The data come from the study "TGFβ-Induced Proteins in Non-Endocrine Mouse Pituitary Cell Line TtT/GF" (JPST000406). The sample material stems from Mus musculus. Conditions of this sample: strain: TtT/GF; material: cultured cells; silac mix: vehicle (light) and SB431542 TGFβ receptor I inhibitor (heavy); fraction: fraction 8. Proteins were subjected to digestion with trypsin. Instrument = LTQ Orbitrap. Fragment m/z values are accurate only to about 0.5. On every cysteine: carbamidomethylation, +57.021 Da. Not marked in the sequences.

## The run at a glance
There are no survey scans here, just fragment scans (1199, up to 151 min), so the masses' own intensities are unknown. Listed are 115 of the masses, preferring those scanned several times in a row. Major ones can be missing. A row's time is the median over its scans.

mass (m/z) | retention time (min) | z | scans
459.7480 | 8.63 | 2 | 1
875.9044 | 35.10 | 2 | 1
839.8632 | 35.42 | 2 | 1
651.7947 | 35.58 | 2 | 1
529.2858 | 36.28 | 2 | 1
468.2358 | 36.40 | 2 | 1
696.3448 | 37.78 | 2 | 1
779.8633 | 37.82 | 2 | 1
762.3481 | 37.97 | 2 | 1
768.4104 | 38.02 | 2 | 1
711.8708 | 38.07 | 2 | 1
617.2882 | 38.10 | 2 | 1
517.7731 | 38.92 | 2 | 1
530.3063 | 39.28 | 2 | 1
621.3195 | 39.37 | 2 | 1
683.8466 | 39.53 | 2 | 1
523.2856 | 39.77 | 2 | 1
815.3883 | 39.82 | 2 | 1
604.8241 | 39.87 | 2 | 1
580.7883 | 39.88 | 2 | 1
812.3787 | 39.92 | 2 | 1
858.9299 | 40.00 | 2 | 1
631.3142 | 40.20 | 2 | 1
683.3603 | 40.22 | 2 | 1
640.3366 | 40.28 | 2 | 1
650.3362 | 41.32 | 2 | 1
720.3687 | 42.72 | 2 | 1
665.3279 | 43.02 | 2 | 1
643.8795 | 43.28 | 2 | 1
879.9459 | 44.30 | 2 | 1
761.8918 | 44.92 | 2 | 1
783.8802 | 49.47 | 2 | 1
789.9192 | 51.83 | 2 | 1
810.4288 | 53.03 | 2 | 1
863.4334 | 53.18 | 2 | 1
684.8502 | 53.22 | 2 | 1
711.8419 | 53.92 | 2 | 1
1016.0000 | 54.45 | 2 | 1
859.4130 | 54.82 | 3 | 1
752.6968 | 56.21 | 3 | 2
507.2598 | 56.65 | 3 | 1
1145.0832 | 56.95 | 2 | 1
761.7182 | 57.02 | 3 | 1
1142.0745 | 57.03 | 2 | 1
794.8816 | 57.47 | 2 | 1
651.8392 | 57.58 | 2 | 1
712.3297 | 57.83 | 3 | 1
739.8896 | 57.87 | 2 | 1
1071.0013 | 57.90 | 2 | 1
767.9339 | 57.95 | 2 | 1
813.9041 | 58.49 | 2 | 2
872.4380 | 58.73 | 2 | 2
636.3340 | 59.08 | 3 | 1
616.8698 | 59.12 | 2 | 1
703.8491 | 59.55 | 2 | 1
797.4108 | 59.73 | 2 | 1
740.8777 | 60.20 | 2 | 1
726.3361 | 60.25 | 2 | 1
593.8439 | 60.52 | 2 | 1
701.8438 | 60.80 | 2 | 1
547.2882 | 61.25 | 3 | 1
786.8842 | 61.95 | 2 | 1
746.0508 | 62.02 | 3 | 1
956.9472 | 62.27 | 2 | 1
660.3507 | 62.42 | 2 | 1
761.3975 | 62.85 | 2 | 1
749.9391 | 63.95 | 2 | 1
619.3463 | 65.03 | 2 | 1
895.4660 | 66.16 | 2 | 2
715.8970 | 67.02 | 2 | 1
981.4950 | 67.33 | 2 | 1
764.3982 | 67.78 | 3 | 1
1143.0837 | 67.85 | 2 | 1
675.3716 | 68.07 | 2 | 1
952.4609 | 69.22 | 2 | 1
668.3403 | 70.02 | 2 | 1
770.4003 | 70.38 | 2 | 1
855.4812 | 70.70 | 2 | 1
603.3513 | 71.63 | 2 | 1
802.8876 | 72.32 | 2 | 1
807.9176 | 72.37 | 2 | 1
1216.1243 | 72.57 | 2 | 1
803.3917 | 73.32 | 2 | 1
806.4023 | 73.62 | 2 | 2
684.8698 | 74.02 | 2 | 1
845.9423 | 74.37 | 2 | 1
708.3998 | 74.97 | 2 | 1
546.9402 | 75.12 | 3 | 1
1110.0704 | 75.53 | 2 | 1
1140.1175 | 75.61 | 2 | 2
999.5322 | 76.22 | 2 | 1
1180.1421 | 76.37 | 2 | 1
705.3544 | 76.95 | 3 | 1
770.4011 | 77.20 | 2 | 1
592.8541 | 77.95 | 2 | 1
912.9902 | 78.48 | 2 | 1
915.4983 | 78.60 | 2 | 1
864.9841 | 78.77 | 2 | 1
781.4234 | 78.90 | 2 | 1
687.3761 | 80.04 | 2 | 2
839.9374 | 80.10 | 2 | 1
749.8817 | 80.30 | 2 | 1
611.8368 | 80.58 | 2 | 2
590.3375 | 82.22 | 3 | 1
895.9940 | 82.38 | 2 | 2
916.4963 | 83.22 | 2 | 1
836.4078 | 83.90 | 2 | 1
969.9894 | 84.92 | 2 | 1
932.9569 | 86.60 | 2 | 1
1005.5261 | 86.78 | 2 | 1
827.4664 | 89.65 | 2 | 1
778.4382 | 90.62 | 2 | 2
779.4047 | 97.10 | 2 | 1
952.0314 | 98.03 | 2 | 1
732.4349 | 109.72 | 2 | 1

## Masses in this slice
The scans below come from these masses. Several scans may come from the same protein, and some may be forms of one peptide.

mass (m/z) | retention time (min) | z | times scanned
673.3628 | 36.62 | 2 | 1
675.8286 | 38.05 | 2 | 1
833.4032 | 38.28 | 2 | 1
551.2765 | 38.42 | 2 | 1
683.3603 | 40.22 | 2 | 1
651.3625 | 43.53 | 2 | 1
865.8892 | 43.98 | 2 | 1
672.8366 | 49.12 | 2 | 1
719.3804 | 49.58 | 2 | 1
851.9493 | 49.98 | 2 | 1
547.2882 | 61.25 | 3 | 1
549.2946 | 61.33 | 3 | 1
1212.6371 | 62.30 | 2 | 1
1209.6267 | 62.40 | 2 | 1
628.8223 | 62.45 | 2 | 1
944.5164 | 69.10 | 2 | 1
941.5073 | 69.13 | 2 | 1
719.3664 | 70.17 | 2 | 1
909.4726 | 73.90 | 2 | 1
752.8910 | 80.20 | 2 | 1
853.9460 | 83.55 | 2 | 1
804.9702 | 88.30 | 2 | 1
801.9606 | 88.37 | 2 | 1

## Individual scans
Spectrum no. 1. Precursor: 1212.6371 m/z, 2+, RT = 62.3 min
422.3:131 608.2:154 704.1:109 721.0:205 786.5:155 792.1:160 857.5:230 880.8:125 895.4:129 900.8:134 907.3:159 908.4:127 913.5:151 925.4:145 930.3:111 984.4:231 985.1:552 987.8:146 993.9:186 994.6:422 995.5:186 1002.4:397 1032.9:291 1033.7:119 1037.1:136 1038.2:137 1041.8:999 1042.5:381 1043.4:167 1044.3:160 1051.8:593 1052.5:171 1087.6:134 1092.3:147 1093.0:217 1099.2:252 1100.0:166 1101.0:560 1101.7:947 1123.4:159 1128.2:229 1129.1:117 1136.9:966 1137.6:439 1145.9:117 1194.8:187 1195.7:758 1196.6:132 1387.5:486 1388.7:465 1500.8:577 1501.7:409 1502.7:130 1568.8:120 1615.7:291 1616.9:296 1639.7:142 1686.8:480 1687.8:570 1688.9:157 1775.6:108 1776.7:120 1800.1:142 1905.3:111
Peptide matches:
* NIDNPAIADIYTEHAHQVVVAK(+6) | confident
Labelled peaks: 1041.8 y_19(2+), 1136.9 b_21(2+), 1051.8 b_19(2+), 1500.8 y_13, 1687.8 y_15 M+1, 1101.0 b_20(2+), 1387.5 y_12, 1686.8 y_15, 1388.7 y_12 M+1, 994.6 y_9, 1501.7 y_13 M+1, 1616.9 y_14 M+1, 1615.7 y_14, 1099.2 y_20(2+), 984.4 y_18(2+), 857.5 y_8, 995.5 y_9 M+1, 907.3 b_9-17, 786.5 y_7, 608.2 b_6-17, 422.3 y_4, 1776.7 b_16 M+1, 1775.6 b_16

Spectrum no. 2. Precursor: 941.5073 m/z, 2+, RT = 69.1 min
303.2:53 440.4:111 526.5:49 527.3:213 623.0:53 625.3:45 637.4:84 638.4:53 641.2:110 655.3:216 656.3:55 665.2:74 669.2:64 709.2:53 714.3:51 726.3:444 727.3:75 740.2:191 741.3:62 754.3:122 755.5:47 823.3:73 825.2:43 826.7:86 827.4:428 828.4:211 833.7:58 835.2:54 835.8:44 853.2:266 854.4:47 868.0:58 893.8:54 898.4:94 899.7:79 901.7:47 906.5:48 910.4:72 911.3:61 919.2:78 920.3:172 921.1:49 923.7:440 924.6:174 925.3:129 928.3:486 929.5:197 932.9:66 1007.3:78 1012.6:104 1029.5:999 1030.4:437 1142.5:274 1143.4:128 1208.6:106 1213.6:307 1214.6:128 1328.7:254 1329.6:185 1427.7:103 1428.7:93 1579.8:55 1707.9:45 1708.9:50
Peptide matches:
* IVEIVDAITTTAQSHQR | confident
Labelled peaks: 1029.5 y_9, 928.3 y_8, 726.3 y_6, 1030.4 y_9 M+1, 827.4 y_7, 1213.6 y_11, 1142.5 y_10, 853.2 b_8, 1328.7 y_12, 655.3 y_5, 527.3 y_4, 828.4 y_7 M+1, 929.5 y_8 M+1, 740.2 b_7, 1329.6 y_12 M+1, 1214.6 y_11 M+1, 1143.4 y_10 M+1, 440.4 y_3, 641.2 a_6, 1427.7 y_13, 1428.7 y_13 M+1, 637.4 y_5-18, 727.3 y_6 M+1, 910.4 y_8-18, 669.2 b_6, 741.3 b_7 M+1, 1579.8 b_15, 656.3 y_5 M+1, 303.2 y_2, 709.2 y_6-17, 714.3 y_13(2+), 1708.9 b_16 M+1, 526.5 a_5, 854.4 b_8 M+1, 1707.9 b_16

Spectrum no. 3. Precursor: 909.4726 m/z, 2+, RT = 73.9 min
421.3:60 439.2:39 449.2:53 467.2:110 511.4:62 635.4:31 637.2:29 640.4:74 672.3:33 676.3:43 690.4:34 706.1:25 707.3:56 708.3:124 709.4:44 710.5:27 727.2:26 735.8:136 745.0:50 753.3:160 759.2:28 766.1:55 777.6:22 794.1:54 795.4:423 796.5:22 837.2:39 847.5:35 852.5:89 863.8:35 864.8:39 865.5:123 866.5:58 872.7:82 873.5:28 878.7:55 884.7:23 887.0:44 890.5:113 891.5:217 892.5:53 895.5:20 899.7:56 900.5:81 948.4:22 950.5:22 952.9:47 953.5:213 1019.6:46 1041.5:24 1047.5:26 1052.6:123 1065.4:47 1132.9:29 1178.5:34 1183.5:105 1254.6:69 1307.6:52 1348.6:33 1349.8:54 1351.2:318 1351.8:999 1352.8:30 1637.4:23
Peptide matches:
* LDTHPAMVTVLEMGAAR(+6) | confident
Labelled peaks: 1351.8 y_13, 795.4 y_15(2+), 953.5 y_9, 753.3 y_7, 735.8 y_14-18(2+), 865.5 b_8, 1052.6 y_10, 467.2 b_4, 1183.5 y_11, 852.5 y_8, 900.5 p-18(2+), 640.4 y_6, 1254.6 y_12, 511.4 y_5, 866.5 b_8 M+1, 449.2 b_4-18, 1307.6 b_12, 745.0 y_14(2+), 1065.4 b_10, 439.2 a_4, 847.5 b_8-18, 1178.5 b_11, 635.4 b_6, 1352.8 y_13 M+1, 1047.5 b_10-18, 948.4 b_9-18

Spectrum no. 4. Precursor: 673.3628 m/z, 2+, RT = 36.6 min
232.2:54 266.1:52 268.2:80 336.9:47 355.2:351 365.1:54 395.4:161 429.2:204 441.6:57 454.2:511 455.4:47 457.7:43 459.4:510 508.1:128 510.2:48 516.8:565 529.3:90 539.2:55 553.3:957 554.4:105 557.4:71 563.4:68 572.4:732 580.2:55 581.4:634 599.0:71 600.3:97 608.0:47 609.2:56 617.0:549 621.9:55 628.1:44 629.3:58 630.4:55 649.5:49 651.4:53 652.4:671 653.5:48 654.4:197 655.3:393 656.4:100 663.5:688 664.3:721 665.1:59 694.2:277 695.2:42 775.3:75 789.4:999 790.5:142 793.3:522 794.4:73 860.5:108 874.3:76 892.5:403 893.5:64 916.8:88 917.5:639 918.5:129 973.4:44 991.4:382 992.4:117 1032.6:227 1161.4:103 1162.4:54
Peptide matches:
* LAEDGAHVVVSSR(+6) | confident
Labelled peaks: 789.4 y_7, 553.3 y_5, 664.3 p-18(2+), 652.4 y_6, 917.5 y_9, 581.4 y_11(2+), 516.8 y_10(2+), 617.0 y_12(2+), 793.3 b_8, 454.2 y_4, 459.4 y_9(2+), 892.5 b_9, 991.4 b_10, 355.2 y_3, 694.2 b_7, 1032.6 y_10, 429.2 b_4, 395.4 y_7(2+), 790.5 y_7 M+1, 918.5 y_9 M+1, 992.4 b_10 M+1, 860.5 y_8, 554.4 y_5 M+1, 1161.4 y_11, 529.3 a_6, 268.2 y_2, 874.3 b_9-18, 775.3 b_8-18, 794.4 b_8 M+1, 557.4 b_6, 893.5 b_9 M+1, 539.2 b_6-18, 1162.4 y_11 M+1, 653.5 y_6 M+1, 455.4 y_4 M+1, 973.4 b_10-18, 695.2 b_7 M+1

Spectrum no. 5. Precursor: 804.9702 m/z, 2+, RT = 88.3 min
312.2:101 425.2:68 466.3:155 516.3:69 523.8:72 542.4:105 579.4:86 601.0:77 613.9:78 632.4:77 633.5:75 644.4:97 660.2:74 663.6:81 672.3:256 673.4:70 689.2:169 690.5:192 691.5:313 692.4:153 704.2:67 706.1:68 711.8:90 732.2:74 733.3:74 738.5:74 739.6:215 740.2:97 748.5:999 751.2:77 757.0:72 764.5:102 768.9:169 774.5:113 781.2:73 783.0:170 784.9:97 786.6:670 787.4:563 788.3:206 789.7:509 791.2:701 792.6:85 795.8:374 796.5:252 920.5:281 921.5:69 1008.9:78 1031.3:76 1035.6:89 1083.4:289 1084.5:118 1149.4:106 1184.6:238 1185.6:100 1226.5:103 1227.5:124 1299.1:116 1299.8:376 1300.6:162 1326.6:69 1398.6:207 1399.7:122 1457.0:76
Peptide matches:
* IPVDTYNNILTVLK(+6) | confident
Labelled peaks: 748.5 y_13(2+), 1299.8 y_11, 795.8 p-18(2+), 1083.4 y_9, 920.5 y_8, 1184.6 y_10, 1398.6 y_12, 689.2 b_6, 1300.6 y_11 M+1, 466.3 y_4, 1227.5 b_11-17, 1399.7 y_12 M+1, 1084.5 y_9 M+1, 542.4 y_9(2+), 1226.5 b_11-18, 1185.6 y_10 M+1, 579.4 y_5, 1326.6 b_12-17, 921.5 y_8 M+1, 425.2 b_4

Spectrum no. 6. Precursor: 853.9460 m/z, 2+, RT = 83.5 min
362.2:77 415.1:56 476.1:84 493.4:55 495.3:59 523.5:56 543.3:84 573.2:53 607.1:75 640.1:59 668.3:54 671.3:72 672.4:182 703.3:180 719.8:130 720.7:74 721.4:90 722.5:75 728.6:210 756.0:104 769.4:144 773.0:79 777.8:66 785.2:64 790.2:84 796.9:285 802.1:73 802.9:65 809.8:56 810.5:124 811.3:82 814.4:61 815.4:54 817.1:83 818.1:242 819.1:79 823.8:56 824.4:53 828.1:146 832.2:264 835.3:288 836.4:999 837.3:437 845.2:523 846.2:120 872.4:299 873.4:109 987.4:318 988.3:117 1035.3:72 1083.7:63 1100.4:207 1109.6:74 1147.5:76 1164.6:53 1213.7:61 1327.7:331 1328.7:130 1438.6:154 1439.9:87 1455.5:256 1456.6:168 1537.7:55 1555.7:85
Peptide matches:
* NHQNLLDSLEQYVK(+6) | confident
Labelled peaks: 845.2 p-18(2+), 1327.7 y_11, 987.4 y_8, 872.4 y_7, 835.3 b_7, 796.9 y_13(2+), 1455.5 b_12 or y_12, 728.6 y_12(2+) or b_12(2+), 1100.4 y_9, 672.4 y_5, 703.3 b_6-17, 1438.6 b_12-17 or y_12-17, 1328.7 y_11 M+1, 988.3 y_8 M+1, 873.4 y_7 M+1, 543.3 y_4, 476.1 b_4-18, 362.2 b_3-18, 1147.5 b_10-17, 607.1 b_5, 1035.3 b_9, 785.2 y_6, 1213.7 y_10, 415.1 y_3, 1537.7 b_13-17, 1164.6 b_10

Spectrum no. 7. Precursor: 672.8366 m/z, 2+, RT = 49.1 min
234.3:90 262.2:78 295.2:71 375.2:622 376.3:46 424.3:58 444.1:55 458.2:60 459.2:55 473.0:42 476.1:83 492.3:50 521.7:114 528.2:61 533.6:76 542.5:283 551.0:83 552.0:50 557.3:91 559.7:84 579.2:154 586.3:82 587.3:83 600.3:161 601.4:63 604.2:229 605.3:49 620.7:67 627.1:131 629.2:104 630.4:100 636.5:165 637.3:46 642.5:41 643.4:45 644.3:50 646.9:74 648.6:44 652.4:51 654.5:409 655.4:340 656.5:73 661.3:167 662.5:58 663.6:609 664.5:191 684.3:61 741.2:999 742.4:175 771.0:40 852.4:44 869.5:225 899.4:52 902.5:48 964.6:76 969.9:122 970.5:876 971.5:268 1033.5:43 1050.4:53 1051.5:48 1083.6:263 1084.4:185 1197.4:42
Peptide matches:
* NFITQGPYENR(+6) | confident
Labelled peaks: 741.2 y_6, 970.5 y_8, 375.2 b_3, 663.6 p-18(2+), 542.5 y_9(2+), 971.5 y_8 M+1, 1083.6 y_9, 604.2 b_5, 869.5 y_7, 1084.4 y_9 M+1, 742.4 y_6 M+1, 661.3 b_6, 587.3 y_4, 476.1 b_4, 586.3 b_5-18, 262.2 b_2, 295.2 y_2, 684.3 y_5, 458.2 b_4-18, 662.5 b_6 M+1, 424.3 y_3, 1050.4 b_9, 644.3 b_6-17, 605.3 b_5 M+1, 376.3 b_3 M+1, 643.4 b_6-18, 852.4 y_7-17, 1033.5 b_9-17

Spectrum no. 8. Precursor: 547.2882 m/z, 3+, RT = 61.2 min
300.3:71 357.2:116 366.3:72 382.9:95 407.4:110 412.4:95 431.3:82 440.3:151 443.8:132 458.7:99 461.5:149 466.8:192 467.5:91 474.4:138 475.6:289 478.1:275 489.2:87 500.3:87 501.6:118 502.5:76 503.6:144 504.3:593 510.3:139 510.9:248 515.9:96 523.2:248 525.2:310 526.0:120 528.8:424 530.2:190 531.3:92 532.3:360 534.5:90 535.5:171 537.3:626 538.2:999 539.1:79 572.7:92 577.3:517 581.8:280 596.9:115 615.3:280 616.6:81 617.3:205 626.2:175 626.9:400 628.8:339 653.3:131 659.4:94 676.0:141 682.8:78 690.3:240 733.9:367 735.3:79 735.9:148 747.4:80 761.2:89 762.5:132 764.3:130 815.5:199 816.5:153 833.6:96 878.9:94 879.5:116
Peptide matches:
* GLGHQVATDALVAMEK | confident
Labelled peaks: 577.3 y_5, 532.3 b_11(2+), 525.2 y_10(2+), 475.6 b_10(2+), 581.8 b_12(2+), 478.1 y_4, 690.3 y_6, 617.3 b_13(2+), 440.3 b_9(2+), 764.3 b_8, 879.5 b_9, 382.9 b_8(2+), 761.2 y_7, 489.2 y_9(2+), 735.3 y_14(2+), 682.8 b_14(2+)

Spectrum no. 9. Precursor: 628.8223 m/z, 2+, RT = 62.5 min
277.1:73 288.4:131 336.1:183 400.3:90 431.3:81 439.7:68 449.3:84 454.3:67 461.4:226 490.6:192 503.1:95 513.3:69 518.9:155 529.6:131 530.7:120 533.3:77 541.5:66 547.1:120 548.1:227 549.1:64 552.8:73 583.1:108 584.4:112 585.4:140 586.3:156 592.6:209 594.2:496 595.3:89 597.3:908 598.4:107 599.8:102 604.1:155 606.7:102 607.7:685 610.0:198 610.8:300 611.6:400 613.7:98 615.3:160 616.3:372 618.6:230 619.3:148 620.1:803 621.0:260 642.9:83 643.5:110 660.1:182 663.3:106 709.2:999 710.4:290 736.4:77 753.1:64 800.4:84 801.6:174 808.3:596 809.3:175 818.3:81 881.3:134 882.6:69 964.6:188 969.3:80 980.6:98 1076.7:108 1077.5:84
Peptide matches:
* YGDLVDYLHR(+6) | confident
Labelled peaks: 709.2 y_5, 620.1 p-18(2+), 808.3 y_6, 594.2 y_4, 710.4 y_5 M+1, 548.1 b_5, 461.4 y_7(2+), 336.1 b_3, 809.3 y_6 M+1, 518.9 y_8(2+), 663.3 b_6, 595.3 y_4 M+1, 449.3 b_4, 431.3 y_3, 549.1 b_5 M+1

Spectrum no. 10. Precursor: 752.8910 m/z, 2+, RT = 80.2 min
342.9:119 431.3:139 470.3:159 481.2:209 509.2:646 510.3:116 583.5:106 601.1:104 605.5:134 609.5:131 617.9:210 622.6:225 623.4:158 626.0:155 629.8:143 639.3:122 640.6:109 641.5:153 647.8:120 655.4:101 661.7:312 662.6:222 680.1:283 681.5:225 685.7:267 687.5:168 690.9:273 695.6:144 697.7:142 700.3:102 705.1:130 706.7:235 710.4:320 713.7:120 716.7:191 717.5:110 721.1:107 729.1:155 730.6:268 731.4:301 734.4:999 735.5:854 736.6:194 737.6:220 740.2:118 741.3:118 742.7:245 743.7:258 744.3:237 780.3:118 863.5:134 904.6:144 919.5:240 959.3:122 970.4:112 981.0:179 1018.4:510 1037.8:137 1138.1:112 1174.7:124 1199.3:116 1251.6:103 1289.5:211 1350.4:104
Peptide matches:
* NTDGVNFYNILTK(+6) | confident
Labelled peaks: 1018.4 y_8, 731.4 b_7-17, 1289.5 y_11, 470.3 b_5-17, 904.6 y_7, 1174.7 y_10, 601.1 b_6, 1251.6 b_11

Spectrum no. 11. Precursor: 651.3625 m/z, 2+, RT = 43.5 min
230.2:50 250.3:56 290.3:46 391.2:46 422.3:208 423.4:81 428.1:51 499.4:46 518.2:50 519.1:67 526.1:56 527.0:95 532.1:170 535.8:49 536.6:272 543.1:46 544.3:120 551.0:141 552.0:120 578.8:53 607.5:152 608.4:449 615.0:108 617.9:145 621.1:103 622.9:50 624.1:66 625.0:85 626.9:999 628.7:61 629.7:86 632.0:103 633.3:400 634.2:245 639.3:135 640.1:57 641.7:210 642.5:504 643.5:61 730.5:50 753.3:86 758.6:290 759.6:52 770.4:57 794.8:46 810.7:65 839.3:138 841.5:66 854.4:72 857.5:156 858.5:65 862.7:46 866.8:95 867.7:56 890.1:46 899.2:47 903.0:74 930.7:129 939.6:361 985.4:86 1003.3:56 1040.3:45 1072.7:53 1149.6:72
Peptide matches:
* NDSQVLIELHK(+6) | confident
Labelled peaks: 642.5 p-18(2+), 758.6 y_6, 532.1 y_4, 857.5 y_7, 639.3 b_6-18, 544.3 b_5, 753.3 b_7-17, 985.4 y_8, 1149.6 b_10, 858.5 y_7 M+1, 770.4 b_7, 640.1 b_6-18 M+1, 1072.7 y_9, 759.6 y_6 M+1, 428.1 b_4-17, 230.2 b_2, 899.2 b_8, 290.3 y_2

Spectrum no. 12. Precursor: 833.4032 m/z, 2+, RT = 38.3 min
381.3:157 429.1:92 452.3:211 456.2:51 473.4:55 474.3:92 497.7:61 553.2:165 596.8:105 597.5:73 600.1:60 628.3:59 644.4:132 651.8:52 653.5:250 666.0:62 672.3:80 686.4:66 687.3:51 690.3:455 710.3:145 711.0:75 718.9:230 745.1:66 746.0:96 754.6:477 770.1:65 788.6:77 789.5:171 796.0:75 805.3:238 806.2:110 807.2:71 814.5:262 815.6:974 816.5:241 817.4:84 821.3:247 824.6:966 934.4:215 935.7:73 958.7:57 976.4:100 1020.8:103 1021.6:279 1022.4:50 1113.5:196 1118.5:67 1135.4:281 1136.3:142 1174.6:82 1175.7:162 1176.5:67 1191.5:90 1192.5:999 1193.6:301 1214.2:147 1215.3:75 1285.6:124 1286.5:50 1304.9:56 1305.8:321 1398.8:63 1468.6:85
Peptide matches:
* SAAMLGNSEDHTALSR(+6) | confident
Labelled peaks: 1192.5 y_11, 824.6 p-18(2+), 754.6 y_14(2+), 690.3 y_6, 1305.8 y_12, 1193.6 y_11 M+1, 1135.4 y_10, 1021.6 y_9, 653.5 y_12(2+), 805.3 y_7, 718.9 y_13(2+), 934.4 y_8, 452.3 y_4, 1113.5 b_11, 553.2 y_5, 381.3 y_3, 1214.2 b_12, 1136.3 y_10 M+1, 644.4 y_12-18(2+), 1285.6 b_13, 806.2 y_7 M+1, 596.8 y_11(2+), 976.4 b_10, 474.3 b_5, 1468.6 b_15-17, 1174.6 y_11-18, 672.3 y_6-18, 1215.3 b_12 M+1, 1118.5 y_10-17, 1398.8 b_14, 628.3 b_7-17, 456.2 b_5-18, 1022.4 y_9 M+1, 1286.5 b_13 M+1

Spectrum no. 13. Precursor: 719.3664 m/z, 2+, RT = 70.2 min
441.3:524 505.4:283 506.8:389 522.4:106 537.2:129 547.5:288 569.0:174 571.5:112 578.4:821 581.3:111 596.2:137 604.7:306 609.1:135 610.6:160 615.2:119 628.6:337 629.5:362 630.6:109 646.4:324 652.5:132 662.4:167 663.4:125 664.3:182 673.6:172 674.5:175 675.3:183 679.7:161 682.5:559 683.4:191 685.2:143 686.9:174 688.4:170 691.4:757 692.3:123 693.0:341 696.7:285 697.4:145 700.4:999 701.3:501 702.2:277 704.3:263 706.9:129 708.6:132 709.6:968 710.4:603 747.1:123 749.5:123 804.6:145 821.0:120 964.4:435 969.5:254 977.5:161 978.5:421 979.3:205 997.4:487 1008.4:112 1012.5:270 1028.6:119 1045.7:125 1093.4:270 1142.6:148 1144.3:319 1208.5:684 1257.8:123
Peptide matches:
* TQDECILHFLR(+6) | confident
Labelled peaks: 578.4 y_4, 691.4 y_5, 1208.5 y_9, 441.3 y_3, 997.4 b_8, 964.4 y_7, 629.5 b_10(2+), 1144.3 b_9, 604.7 y_9(2+), 547.5 y_8(2+), 1093.4 y_8, 804.6 y_6, 747.1 b_6, 692.3 y_5 M+1

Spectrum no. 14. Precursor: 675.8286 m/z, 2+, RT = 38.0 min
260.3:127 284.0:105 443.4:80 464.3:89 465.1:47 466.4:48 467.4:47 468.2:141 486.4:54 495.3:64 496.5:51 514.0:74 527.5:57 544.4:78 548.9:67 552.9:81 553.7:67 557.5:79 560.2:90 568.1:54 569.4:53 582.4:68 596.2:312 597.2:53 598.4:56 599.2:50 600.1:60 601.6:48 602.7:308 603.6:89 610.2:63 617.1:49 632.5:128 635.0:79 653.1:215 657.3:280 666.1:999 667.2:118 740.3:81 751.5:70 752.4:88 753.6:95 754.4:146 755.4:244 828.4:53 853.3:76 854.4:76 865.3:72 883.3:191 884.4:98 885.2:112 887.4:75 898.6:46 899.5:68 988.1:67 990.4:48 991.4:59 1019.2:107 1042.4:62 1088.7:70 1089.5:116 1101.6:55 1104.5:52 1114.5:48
Peptide matches:
* LMDHVGTEPSMK(+6) | confident
Labelled peaks: 596.2 b_5, 755.4 y_7, 653.1 b_6, 883.3 b_8, 754.4 b_7, 468.2 y_4, 1089.5 y_10-17, 284.0 y_2, 884.4 b_8 M+1, 854.4 y_8, 865.3 b_8-18, 991.4 y_9, 568.1 a_5

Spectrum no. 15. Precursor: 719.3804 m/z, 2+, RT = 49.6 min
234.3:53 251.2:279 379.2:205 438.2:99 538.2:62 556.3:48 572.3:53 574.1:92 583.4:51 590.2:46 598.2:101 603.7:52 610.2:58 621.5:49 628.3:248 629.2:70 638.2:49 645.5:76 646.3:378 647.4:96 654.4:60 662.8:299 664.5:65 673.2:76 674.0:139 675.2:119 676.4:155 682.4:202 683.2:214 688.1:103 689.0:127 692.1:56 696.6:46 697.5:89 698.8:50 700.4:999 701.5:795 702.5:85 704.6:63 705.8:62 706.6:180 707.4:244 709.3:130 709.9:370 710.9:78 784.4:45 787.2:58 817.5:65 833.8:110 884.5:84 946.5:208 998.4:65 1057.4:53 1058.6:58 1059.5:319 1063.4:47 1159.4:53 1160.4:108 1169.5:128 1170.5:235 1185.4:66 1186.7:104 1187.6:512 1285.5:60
Peptide matches:
* IHQIEYAMEAVK(+6) | confident
Labelled peaks: 1187.6 y_10, 709.9 p-18(2+), 1059.5 y_9, 662.8 y_11(2+), 251.2 b_2, 946.5 y_8, 379.2 b_3, 1186.7 b_10, 817.5 y_7, 654.4 y_6, 1285.5 b_11, 234.3 y_2-18, 583.4 y_5, 621.5 b_5, 784.4 b_6

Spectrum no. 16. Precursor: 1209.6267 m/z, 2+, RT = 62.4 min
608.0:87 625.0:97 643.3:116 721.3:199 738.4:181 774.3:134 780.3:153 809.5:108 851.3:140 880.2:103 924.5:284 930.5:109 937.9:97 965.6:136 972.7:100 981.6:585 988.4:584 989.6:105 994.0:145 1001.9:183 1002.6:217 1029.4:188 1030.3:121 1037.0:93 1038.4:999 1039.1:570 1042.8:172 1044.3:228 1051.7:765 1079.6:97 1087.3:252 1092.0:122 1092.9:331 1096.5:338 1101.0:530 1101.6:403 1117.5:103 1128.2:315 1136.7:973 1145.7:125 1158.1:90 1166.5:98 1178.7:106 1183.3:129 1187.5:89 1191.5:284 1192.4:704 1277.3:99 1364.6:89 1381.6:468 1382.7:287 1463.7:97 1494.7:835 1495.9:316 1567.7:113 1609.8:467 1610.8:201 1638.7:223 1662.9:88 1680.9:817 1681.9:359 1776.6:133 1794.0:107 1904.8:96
Against scan 1, this peptide measures about 6.02 Da lighter. Recurring here: that scan's b_19(2+), b_20(2+) and b_21(2+). Shifted by that mass: that scan's y_7 to 780.3, y_8 to 851.3, y_9 to 988.4, y_12 to 1381.6, y_13 to 1494.7.
Peptide matches:
* NIDNPAIADIYTEHAHQVVVAK | confident
Labelled peaks: 1038.4 y_19(2+), 1136.7 b_21(2+), 1494.7 y_13, 1680.9 y_15, 1051.7 b_19(2+), 981.6 y_18(2+), 988.4 y_9, 1101.0 b_20(2+), 1381.6 y_12, 1609.8 y_14, 1681.9 y_15 M+1, 1096.5 y_20(2+), 1495.9 y_13 M+1, 1382.7 y_12 M+1, 924.5 b_9, 1638.7 b_15, 1610.8 y_14 M+1, 721.3 b_7-17, 1001.9 b_18(2+), 738.4 b_7, 780.3 y_7, 851.3 y_8, 643.3 y_6, 1567.7 b_14, 1794.0 y_16, 1117.5 y_10, 1364.6 y_12-17

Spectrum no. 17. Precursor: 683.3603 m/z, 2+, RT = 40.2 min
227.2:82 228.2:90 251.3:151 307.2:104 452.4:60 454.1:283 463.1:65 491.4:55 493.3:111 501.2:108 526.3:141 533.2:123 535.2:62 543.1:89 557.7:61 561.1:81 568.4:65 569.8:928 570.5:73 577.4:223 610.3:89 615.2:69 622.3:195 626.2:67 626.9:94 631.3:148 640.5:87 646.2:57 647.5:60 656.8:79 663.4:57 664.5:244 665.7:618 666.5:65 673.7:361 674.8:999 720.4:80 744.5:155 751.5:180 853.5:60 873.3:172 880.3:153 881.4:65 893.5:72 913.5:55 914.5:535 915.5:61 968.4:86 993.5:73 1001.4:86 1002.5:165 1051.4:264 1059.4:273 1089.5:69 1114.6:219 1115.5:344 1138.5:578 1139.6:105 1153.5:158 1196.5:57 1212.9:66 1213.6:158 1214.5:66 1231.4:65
Peptide matches:
* NISHYEEQLVK(+6) | confident
Labelled peaks: 674.8 p-18(2+), 569.8 y_9(2+), 1138.5 y_9, 914.5 y_7, 1051.4 y_8, 1114.6 b_9, 622.3 y_5, 751.5 y_6, 873.3 b_7, 1213.6 b_10, 744.5 b_6, 526.3 y_8(2+), 493.3 y_4, 1139.6 y_9 M+1, 228.2 b_2, 1001.4 b_8, 615.2 b_5, 1214.5 b_10 M+1, 915.5 y_7 M+1, 452.4 b_4, 1196.5 b_10-17

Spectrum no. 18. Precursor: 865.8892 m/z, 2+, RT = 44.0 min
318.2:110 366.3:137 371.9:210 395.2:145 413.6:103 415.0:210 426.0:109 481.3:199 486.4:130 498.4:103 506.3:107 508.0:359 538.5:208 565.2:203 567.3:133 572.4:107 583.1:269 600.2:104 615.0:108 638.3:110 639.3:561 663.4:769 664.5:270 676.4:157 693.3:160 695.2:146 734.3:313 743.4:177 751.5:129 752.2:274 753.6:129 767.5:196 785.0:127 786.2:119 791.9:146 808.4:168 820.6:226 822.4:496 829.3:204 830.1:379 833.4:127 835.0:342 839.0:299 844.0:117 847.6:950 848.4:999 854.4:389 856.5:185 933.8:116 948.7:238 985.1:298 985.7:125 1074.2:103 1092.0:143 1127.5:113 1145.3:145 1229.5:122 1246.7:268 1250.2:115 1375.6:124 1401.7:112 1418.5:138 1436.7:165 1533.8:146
Peptide matches:
* NIQETCMSQTGWNR(+6) | confident
Labelled peaks: 639.3 y_5, 854.4 y_7, 752.2 y_12(2+), 1246.7 y_10, 538.5 y_4, 481.3 y_3, 767.5 y_6, 1436.7 b_12, 1145.3 y_9, 1418.5 b_12-18, 1375.6 y_11, 1229.5 y_10-17, 1127.5 y_9-18

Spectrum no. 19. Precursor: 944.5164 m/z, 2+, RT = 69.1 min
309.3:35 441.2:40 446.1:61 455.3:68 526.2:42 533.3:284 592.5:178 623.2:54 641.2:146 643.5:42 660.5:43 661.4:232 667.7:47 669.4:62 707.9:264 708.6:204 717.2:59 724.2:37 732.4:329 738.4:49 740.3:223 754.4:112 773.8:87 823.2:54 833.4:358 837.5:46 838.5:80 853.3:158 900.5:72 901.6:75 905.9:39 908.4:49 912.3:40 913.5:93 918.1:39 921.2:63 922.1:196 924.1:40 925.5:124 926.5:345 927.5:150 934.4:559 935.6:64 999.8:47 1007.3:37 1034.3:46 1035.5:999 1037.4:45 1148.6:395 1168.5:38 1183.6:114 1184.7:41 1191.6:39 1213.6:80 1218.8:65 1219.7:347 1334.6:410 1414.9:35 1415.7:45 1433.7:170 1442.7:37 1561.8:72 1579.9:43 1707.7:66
Relative to scan 2, the neutral mass is about 6.02 Da heavier. Shared peaks include scan 2's b_6, b_7, b_8, b_15 and b_16. Shifted by that mass: scan 2's y_2 to 309.3, y_3 to 446.1, y_4 to 533.3, y_5 to 661.4, y_6 to 732.4.
Peptide matches:
* IVEIVDAITTTAQSHQR(+6) | confident
Labelled peaks: 1035.5 y_9, 934.4 y_8, 1334.6 y_12, 1148.6 y_10, 833.4 y_7, 1219.7 y_11, 926.5 a_9, 732.4 y_6, 533.3 y_4, 661.4 y_5, 740.3 b_7, 1433.7 y_13, 853.3 b_8, 641.2 a_6, 773.8 y_14(2+), 838.5 y_15(2+), 1561.8 b_15-18, 455.3 b_4, 1707.7 b_16, 669.4 b_6, 446.1 y_3, 1415.7 y_13-18, 1579.9 b_15, 1442.7 b_14, 309.3 y_2

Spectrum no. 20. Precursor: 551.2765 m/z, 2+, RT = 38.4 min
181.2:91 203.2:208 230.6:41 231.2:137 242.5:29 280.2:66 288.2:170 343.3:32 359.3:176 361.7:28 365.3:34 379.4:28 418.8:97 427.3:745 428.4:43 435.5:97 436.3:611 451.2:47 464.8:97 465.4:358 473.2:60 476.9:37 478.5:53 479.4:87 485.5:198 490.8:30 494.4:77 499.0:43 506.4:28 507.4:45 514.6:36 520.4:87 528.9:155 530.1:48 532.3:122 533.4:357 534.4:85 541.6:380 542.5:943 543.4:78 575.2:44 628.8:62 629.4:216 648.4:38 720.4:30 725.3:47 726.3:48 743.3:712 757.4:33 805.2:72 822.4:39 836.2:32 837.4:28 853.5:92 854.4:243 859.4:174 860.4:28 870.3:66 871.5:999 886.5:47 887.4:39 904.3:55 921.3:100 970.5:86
Peptide matches:
* MVQNSDFVR(+6) | confident
Labelled peaks: 871.5 y_7, 427.3 y_3, 743.3 y_6, 436.3 y_7(2+), 854.4 y_7-17, 629.4 y_5, 203.2 a_2, 359.3 b_3, 231.2 b_2, 532.3 a_5, 853.5 y_7-18, 181.2 y_1, 970.5 y_8, 280.2 y_2, 473.2 b_4, 428.4 y_3 M+1, 822.4 b_7

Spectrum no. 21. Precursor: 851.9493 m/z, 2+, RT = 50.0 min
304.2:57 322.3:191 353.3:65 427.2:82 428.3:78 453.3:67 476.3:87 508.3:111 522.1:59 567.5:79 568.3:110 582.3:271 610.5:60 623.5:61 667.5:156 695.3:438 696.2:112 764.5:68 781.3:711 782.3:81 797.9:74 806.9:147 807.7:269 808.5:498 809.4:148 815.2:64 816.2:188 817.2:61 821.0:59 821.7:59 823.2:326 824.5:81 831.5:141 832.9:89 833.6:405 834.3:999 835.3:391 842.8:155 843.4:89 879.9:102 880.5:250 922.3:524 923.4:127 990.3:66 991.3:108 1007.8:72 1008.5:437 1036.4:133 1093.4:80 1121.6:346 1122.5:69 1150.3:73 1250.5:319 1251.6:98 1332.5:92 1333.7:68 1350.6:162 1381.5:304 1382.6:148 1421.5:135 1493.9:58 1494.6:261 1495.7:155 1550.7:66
Peptide matches:
* AHLMEIQVNGGTVAEK(+6) | confident
Labelled peaks: 781.3 y_8, 922.3 b_8, 695.3 b_6, 1008.5 y_10, 1121.6 y_11, 823.2 b_7, 1250.5 y_12, 1381.5 y_13, 582.3 b_5, 1494.6 y_14, 880.5 y_9, 322.3 b_3, 1350.6 b_13, 667.5 y_7, 842.8 p-18(2+), 1495.7 y_14 M+1, 1382.6 y_13 M+1, 1421.5 b_14, 1036.4 b_9, 923.4 b_8 M+1, 696.2 b_6 M+1, 1332.5 b_13-18, 782.3 y_8 M+1, 1093.4 b_10, 1150.3 b_11, 764.5 y_8-17, 453.3 b_4, 1550.7 b_15, 990.3 y_10-18, 353.3 y_3, 610.5 y_6, 304.2 b_3-18

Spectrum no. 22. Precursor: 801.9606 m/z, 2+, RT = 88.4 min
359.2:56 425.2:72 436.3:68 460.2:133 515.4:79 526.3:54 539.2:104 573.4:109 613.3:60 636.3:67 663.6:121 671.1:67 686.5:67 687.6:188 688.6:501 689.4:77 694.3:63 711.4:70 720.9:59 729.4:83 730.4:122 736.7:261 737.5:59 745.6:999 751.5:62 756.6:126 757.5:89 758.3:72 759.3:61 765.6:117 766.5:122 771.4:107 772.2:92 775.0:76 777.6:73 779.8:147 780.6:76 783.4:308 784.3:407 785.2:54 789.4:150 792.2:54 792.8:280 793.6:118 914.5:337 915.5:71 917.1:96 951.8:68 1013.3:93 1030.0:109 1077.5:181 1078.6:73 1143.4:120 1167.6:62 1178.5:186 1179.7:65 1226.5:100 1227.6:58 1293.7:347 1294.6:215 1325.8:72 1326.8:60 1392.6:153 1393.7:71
Relative to scan 5, this peptide measures about 6.02 Da lighter. Shared peaks include that scan's b_4. Shifted by that mass, divided by the ion's charge: that scan's y_4 to 460.2, y_5 to 573.4, y_8 to 914.5, y_9 to 1077.5, y_9(2+) to 539.2.
Peptide matches:
* IPVDTYNNILTVLK | confident
Labelled peaks: 745.6 y_13(2+), 1293.7 y_11, 914.5 y_8, 783.4 y_7-17, 792.8 p-18(2+), 1294.6 y_11 M+1, 1178.5 y_10, 1077.5 y_9, 1392.6 y_12, 460.2 y_4, 1143.4 b_10, 573.4 y_5, 539.2 y_9(2+), 1226.5 b_11-18, 1013.3 b_9-17, 1078.6 y_9 M+1, 1325.8 b_12-18, 425.2 b_4, 915.5 y_8 M+1, 1393.7 y_12 M+1, 686.5 y_6, 671.1 b_6-18, 1179.7 y_10 M+1, 1326.8 b_12-18 M+1, 359.2 y_3, 526.3 b_5

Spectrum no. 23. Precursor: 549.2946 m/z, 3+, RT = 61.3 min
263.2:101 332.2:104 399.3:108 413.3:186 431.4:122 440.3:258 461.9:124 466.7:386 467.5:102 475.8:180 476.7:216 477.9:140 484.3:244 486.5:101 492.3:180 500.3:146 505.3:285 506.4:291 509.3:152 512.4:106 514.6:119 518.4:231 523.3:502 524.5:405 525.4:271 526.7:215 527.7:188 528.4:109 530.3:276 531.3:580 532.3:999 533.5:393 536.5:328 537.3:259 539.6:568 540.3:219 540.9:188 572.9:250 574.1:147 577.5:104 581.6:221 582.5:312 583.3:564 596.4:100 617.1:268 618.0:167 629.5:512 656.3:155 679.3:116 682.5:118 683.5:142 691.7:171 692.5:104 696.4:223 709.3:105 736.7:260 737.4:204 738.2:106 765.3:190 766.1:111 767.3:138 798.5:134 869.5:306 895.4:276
Compared with scan 8, the neutral mass is about 6.02 Da heavier. Recurring here: that scan's b_9(2+), b_10(2+) and b_11(2+). Shifted by that mass, divided by the ion's charge: scan 8's y_4 to 484.3, y_5 to 583.3, y_6 to 696.4, y_7 to 767.3, y_9(2+) to 492.3.
Peptide matches:
* GLGHQVATDALVAMEK(+6) | confident
Labelled peaks: 532.3 b_11(2+), 583.3 y_5, 523.3 b_11-18(2+), 466.7 b_10-18(2+), 440.3 b_9(2+), 484.3 y_4, 696.4 y_6, 413.3 y_3, 475.8 b_10(2+), 492.3 y_9(2+), 767.3 y_7, 577.5 y_11(2+), 332.2 b_7(2+)

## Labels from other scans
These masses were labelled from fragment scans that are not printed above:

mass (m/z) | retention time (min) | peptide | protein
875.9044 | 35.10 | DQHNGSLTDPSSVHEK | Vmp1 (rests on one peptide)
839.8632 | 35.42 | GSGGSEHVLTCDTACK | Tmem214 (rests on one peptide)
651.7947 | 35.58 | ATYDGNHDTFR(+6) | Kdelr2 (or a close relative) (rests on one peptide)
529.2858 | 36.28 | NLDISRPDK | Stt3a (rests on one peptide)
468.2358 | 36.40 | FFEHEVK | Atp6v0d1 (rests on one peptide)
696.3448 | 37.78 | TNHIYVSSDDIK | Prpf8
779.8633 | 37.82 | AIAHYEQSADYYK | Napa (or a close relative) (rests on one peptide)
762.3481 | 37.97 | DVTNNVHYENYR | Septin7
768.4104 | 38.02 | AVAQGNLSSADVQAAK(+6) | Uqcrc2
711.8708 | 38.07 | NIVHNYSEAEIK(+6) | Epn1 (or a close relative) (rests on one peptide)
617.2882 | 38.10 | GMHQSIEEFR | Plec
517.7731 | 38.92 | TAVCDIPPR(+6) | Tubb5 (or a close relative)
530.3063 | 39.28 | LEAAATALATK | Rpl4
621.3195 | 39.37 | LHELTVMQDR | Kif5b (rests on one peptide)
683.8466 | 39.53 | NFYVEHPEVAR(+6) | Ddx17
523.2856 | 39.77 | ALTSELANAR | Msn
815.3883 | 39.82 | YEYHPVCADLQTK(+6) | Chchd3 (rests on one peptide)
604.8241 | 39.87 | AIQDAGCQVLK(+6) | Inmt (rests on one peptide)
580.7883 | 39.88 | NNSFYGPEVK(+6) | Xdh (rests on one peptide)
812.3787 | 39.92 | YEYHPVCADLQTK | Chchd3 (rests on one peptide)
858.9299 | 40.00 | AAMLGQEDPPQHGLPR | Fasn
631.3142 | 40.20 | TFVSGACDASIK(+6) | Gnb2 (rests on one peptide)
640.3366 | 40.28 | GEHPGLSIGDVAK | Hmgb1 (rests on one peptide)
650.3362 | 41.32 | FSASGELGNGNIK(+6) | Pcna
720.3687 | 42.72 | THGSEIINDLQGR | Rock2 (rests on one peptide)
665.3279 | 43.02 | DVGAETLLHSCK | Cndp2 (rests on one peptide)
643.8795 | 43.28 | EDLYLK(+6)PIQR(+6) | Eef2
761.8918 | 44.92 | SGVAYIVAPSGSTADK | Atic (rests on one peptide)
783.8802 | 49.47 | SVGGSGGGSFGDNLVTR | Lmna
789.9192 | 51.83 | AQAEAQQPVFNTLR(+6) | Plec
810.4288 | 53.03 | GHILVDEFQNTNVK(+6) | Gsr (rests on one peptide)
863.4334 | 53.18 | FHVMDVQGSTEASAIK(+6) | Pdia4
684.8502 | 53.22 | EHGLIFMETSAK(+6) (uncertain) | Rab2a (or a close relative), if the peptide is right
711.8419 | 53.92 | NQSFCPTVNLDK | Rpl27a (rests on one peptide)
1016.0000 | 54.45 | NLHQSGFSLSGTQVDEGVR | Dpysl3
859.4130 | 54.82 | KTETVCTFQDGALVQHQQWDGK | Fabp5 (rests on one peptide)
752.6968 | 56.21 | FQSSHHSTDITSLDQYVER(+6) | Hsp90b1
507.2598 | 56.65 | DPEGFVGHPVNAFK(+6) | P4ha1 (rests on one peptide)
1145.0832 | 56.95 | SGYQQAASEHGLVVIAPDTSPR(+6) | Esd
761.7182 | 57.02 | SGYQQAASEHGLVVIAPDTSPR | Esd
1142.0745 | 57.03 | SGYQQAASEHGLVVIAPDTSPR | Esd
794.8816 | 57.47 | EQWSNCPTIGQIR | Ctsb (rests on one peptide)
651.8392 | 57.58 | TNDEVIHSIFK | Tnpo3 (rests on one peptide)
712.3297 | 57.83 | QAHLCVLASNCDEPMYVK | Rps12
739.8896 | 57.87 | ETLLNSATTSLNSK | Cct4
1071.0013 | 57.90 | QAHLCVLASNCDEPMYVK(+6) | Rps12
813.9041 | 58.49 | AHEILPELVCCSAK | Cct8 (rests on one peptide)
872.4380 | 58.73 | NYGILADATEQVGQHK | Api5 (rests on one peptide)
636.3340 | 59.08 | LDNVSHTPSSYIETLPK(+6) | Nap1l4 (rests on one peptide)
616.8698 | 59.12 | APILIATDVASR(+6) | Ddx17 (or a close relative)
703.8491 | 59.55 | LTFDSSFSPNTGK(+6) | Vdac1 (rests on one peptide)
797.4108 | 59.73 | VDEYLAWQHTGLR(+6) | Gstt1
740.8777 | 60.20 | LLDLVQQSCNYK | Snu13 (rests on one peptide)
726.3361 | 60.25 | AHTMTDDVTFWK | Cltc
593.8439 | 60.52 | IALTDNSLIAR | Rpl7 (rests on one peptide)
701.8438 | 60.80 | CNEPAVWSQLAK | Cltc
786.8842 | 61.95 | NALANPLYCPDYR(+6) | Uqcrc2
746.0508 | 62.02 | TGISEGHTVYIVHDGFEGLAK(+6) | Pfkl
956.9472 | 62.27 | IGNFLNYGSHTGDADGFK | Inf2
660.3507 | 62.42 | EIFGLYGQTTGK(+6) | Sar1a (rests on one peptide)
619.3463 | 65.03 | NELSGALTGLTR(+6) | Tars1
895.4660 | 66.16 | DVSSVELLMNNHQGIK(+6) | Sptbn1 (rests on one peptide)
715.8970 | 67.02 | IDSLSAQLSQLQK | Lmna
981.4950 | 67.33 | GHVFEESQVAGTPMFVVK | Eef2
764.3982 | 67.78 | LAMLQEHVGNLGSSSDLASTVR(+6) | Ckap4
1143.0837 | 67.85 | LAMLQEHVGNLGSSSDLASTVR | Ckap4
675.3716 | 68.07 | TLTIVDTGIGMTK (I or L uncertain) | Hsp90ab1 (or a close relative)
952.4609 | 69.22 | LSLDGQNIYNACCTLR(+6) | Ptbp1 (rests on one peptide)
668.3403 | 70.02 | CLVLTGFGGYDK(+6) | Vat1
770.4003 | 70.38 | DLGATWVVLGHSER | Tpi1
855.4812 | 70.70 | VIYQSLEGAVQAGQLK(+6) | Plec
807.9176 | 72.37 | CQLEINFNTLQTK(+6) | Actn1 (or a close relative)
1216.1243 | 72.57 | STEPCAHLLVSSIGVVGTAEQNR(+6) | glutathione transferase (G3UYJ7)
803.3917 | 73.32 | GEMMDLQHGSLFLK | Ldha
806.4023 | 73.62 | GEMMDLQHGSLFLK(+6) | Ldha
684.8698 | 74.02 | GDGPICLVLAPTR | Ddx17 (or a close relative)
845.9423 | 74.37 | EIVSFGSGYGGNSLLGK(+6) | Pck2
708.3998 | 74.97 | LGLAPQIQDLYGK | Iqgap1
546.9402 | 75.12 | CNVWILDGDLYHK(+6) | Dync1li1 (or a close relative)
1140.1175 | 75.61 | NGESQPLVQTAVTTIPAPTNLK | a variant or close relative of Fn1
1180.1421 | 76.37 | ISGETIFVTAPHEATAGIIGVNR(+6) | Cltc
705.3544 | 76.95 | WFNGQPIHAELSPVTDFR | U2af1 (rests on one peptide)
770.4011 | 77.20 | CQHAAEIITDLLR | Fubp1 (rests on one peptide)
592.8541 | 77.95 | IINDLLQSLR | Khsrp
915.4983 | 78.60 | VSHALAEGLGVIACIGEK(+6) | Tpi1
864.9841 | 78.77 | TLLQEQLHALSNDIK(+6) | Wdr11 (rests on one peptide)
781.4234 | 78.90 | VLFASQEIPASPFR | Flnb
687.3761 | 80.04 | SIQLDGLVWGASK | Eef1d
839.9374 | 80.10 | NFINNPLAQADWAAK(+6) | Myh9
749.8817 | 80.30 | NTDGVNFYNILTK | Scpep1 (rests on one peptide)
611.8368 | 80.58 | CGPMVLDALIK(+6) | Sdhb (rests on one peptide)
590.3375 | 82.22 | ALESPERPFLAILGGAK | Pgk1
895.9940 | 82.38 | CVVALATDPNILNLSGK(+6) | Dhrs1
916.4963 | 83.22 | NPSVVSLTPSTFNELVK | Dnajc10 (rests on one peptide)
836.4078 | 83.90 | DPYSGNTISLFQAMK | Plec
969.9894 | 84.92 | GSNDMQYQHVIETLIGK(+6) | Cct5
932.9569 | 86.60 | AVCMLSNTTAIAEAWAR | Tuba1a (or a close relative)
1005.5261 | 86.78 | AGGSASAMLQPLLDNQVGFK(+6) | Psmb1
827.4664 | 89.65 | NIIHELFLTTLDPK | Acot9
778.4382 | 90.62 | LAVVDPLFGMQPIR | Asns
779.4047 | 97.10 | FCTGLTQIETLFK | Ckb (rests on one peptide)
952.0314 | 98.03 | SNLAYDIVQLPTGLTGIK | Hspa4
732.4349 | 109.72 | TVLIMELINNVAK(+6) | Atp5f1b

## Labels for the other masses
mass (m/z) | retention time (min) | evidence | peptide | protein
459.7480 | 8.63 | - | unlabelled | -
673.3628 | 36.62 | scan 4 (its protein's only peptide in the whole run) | LAEDGAHVVVSSR(+6) | Dhrs4 (rests on one peptide)
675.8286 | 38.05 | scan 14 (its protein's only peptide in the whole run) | LMDHVGTEPSMK(+6) | Rpn2 (rests on one peptide)
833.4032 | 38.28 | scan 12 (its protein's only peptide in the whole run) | SAAMLGNSEDHTALSR(+6) | Snx2 (rests on one peptide)
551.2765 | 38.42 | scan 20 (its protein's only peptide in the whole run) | MVQNSDFVR(+6) | Fkbp10 (rests on one peptide)
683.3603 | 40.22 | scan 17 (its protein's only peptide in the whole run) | NISHYEEQLVK(+6) | Prkar2a (rests on one peptide)
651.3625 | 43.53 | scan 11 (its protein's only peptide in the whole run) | NDSQVLIELHK(+6) | Trip10 (rests on one peptide)
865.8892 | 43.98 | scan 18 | NIQETCMSQTGWNR(+6) | G6pdx
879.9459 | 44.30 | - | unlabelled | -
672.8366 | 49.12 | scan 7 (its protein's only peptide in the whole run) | NFITQGPYENR(+6) | Atp6v1b2 (or a close relative) (rests on one peptide)
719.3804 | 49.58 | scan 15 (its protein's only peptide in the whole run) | IHQIEYAMEAVK(+6) | Psma1 (rests on one peptide)
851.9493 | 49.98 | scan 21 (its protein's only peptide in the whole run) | AHLMEIQVNGGTVAEK(+6) | Rpl3 (rests on one peptide)
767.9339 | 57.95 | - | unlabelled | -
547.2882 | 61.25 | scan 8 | GLGHQVATDALVAMEK | Rtcb
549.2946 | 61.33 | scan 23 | GLGHQVATDALVAMEK(+6) | Rtcb
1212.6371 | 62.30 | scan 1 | NIDNPAIADIYTEHAHQVVVAK(+6) | Wdr1
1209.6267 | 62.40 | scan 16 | NIDNPAIADIYTEHAHQVVVAK | Wdr1
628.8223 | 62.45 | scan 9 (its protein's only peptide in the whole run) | YGDLVDYLHR(+6) | Pdgfrb (rests on one peptide)
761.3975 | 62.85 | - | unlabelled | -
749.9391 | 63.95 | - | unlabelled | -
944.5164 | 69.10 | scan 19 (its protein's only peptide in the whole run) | IVEIVDAITTTAQSHQR(+6) | Pfkm (rests on one peptide)
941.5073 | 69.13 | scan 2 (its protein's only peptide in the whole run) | IVEIVDAITTTAQSHQR | Pfkm (rests on one peptide)
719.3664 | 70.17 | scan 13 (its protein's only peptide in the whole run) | TQDECILHFLR(+6) | Smarcc1 (or a close relative) (rests on one peptide)
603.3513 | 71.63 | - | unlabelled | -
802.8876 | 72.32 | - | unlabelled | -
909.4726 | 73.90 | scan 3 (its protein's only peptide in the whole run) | LDTHPAMVTVLEMGAAR(+6) | Trap1 (rests on one peptide)
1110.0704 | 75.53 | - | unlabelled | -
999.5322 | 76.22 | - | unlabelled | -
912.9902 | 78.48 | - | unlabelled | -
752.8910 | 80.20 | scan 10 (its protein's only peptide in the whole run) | NTDGVNFYNILTK(+6) | Scpep1 (rests on one peptide)
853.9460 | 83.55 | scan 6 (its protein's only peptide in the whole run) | NHQNLLDSLEQYVK(+6) | Usp9x (or a close relative) (rests on one peptide)
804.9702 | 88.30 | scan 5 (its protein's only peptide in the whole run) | IPVDTYNNILTVLK(+6) | Vps35 (rests on one peptide)
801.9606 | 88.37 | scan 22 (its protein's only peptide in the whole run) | IPVDTYNNILTVLK | Vps35 (rests on one peptide)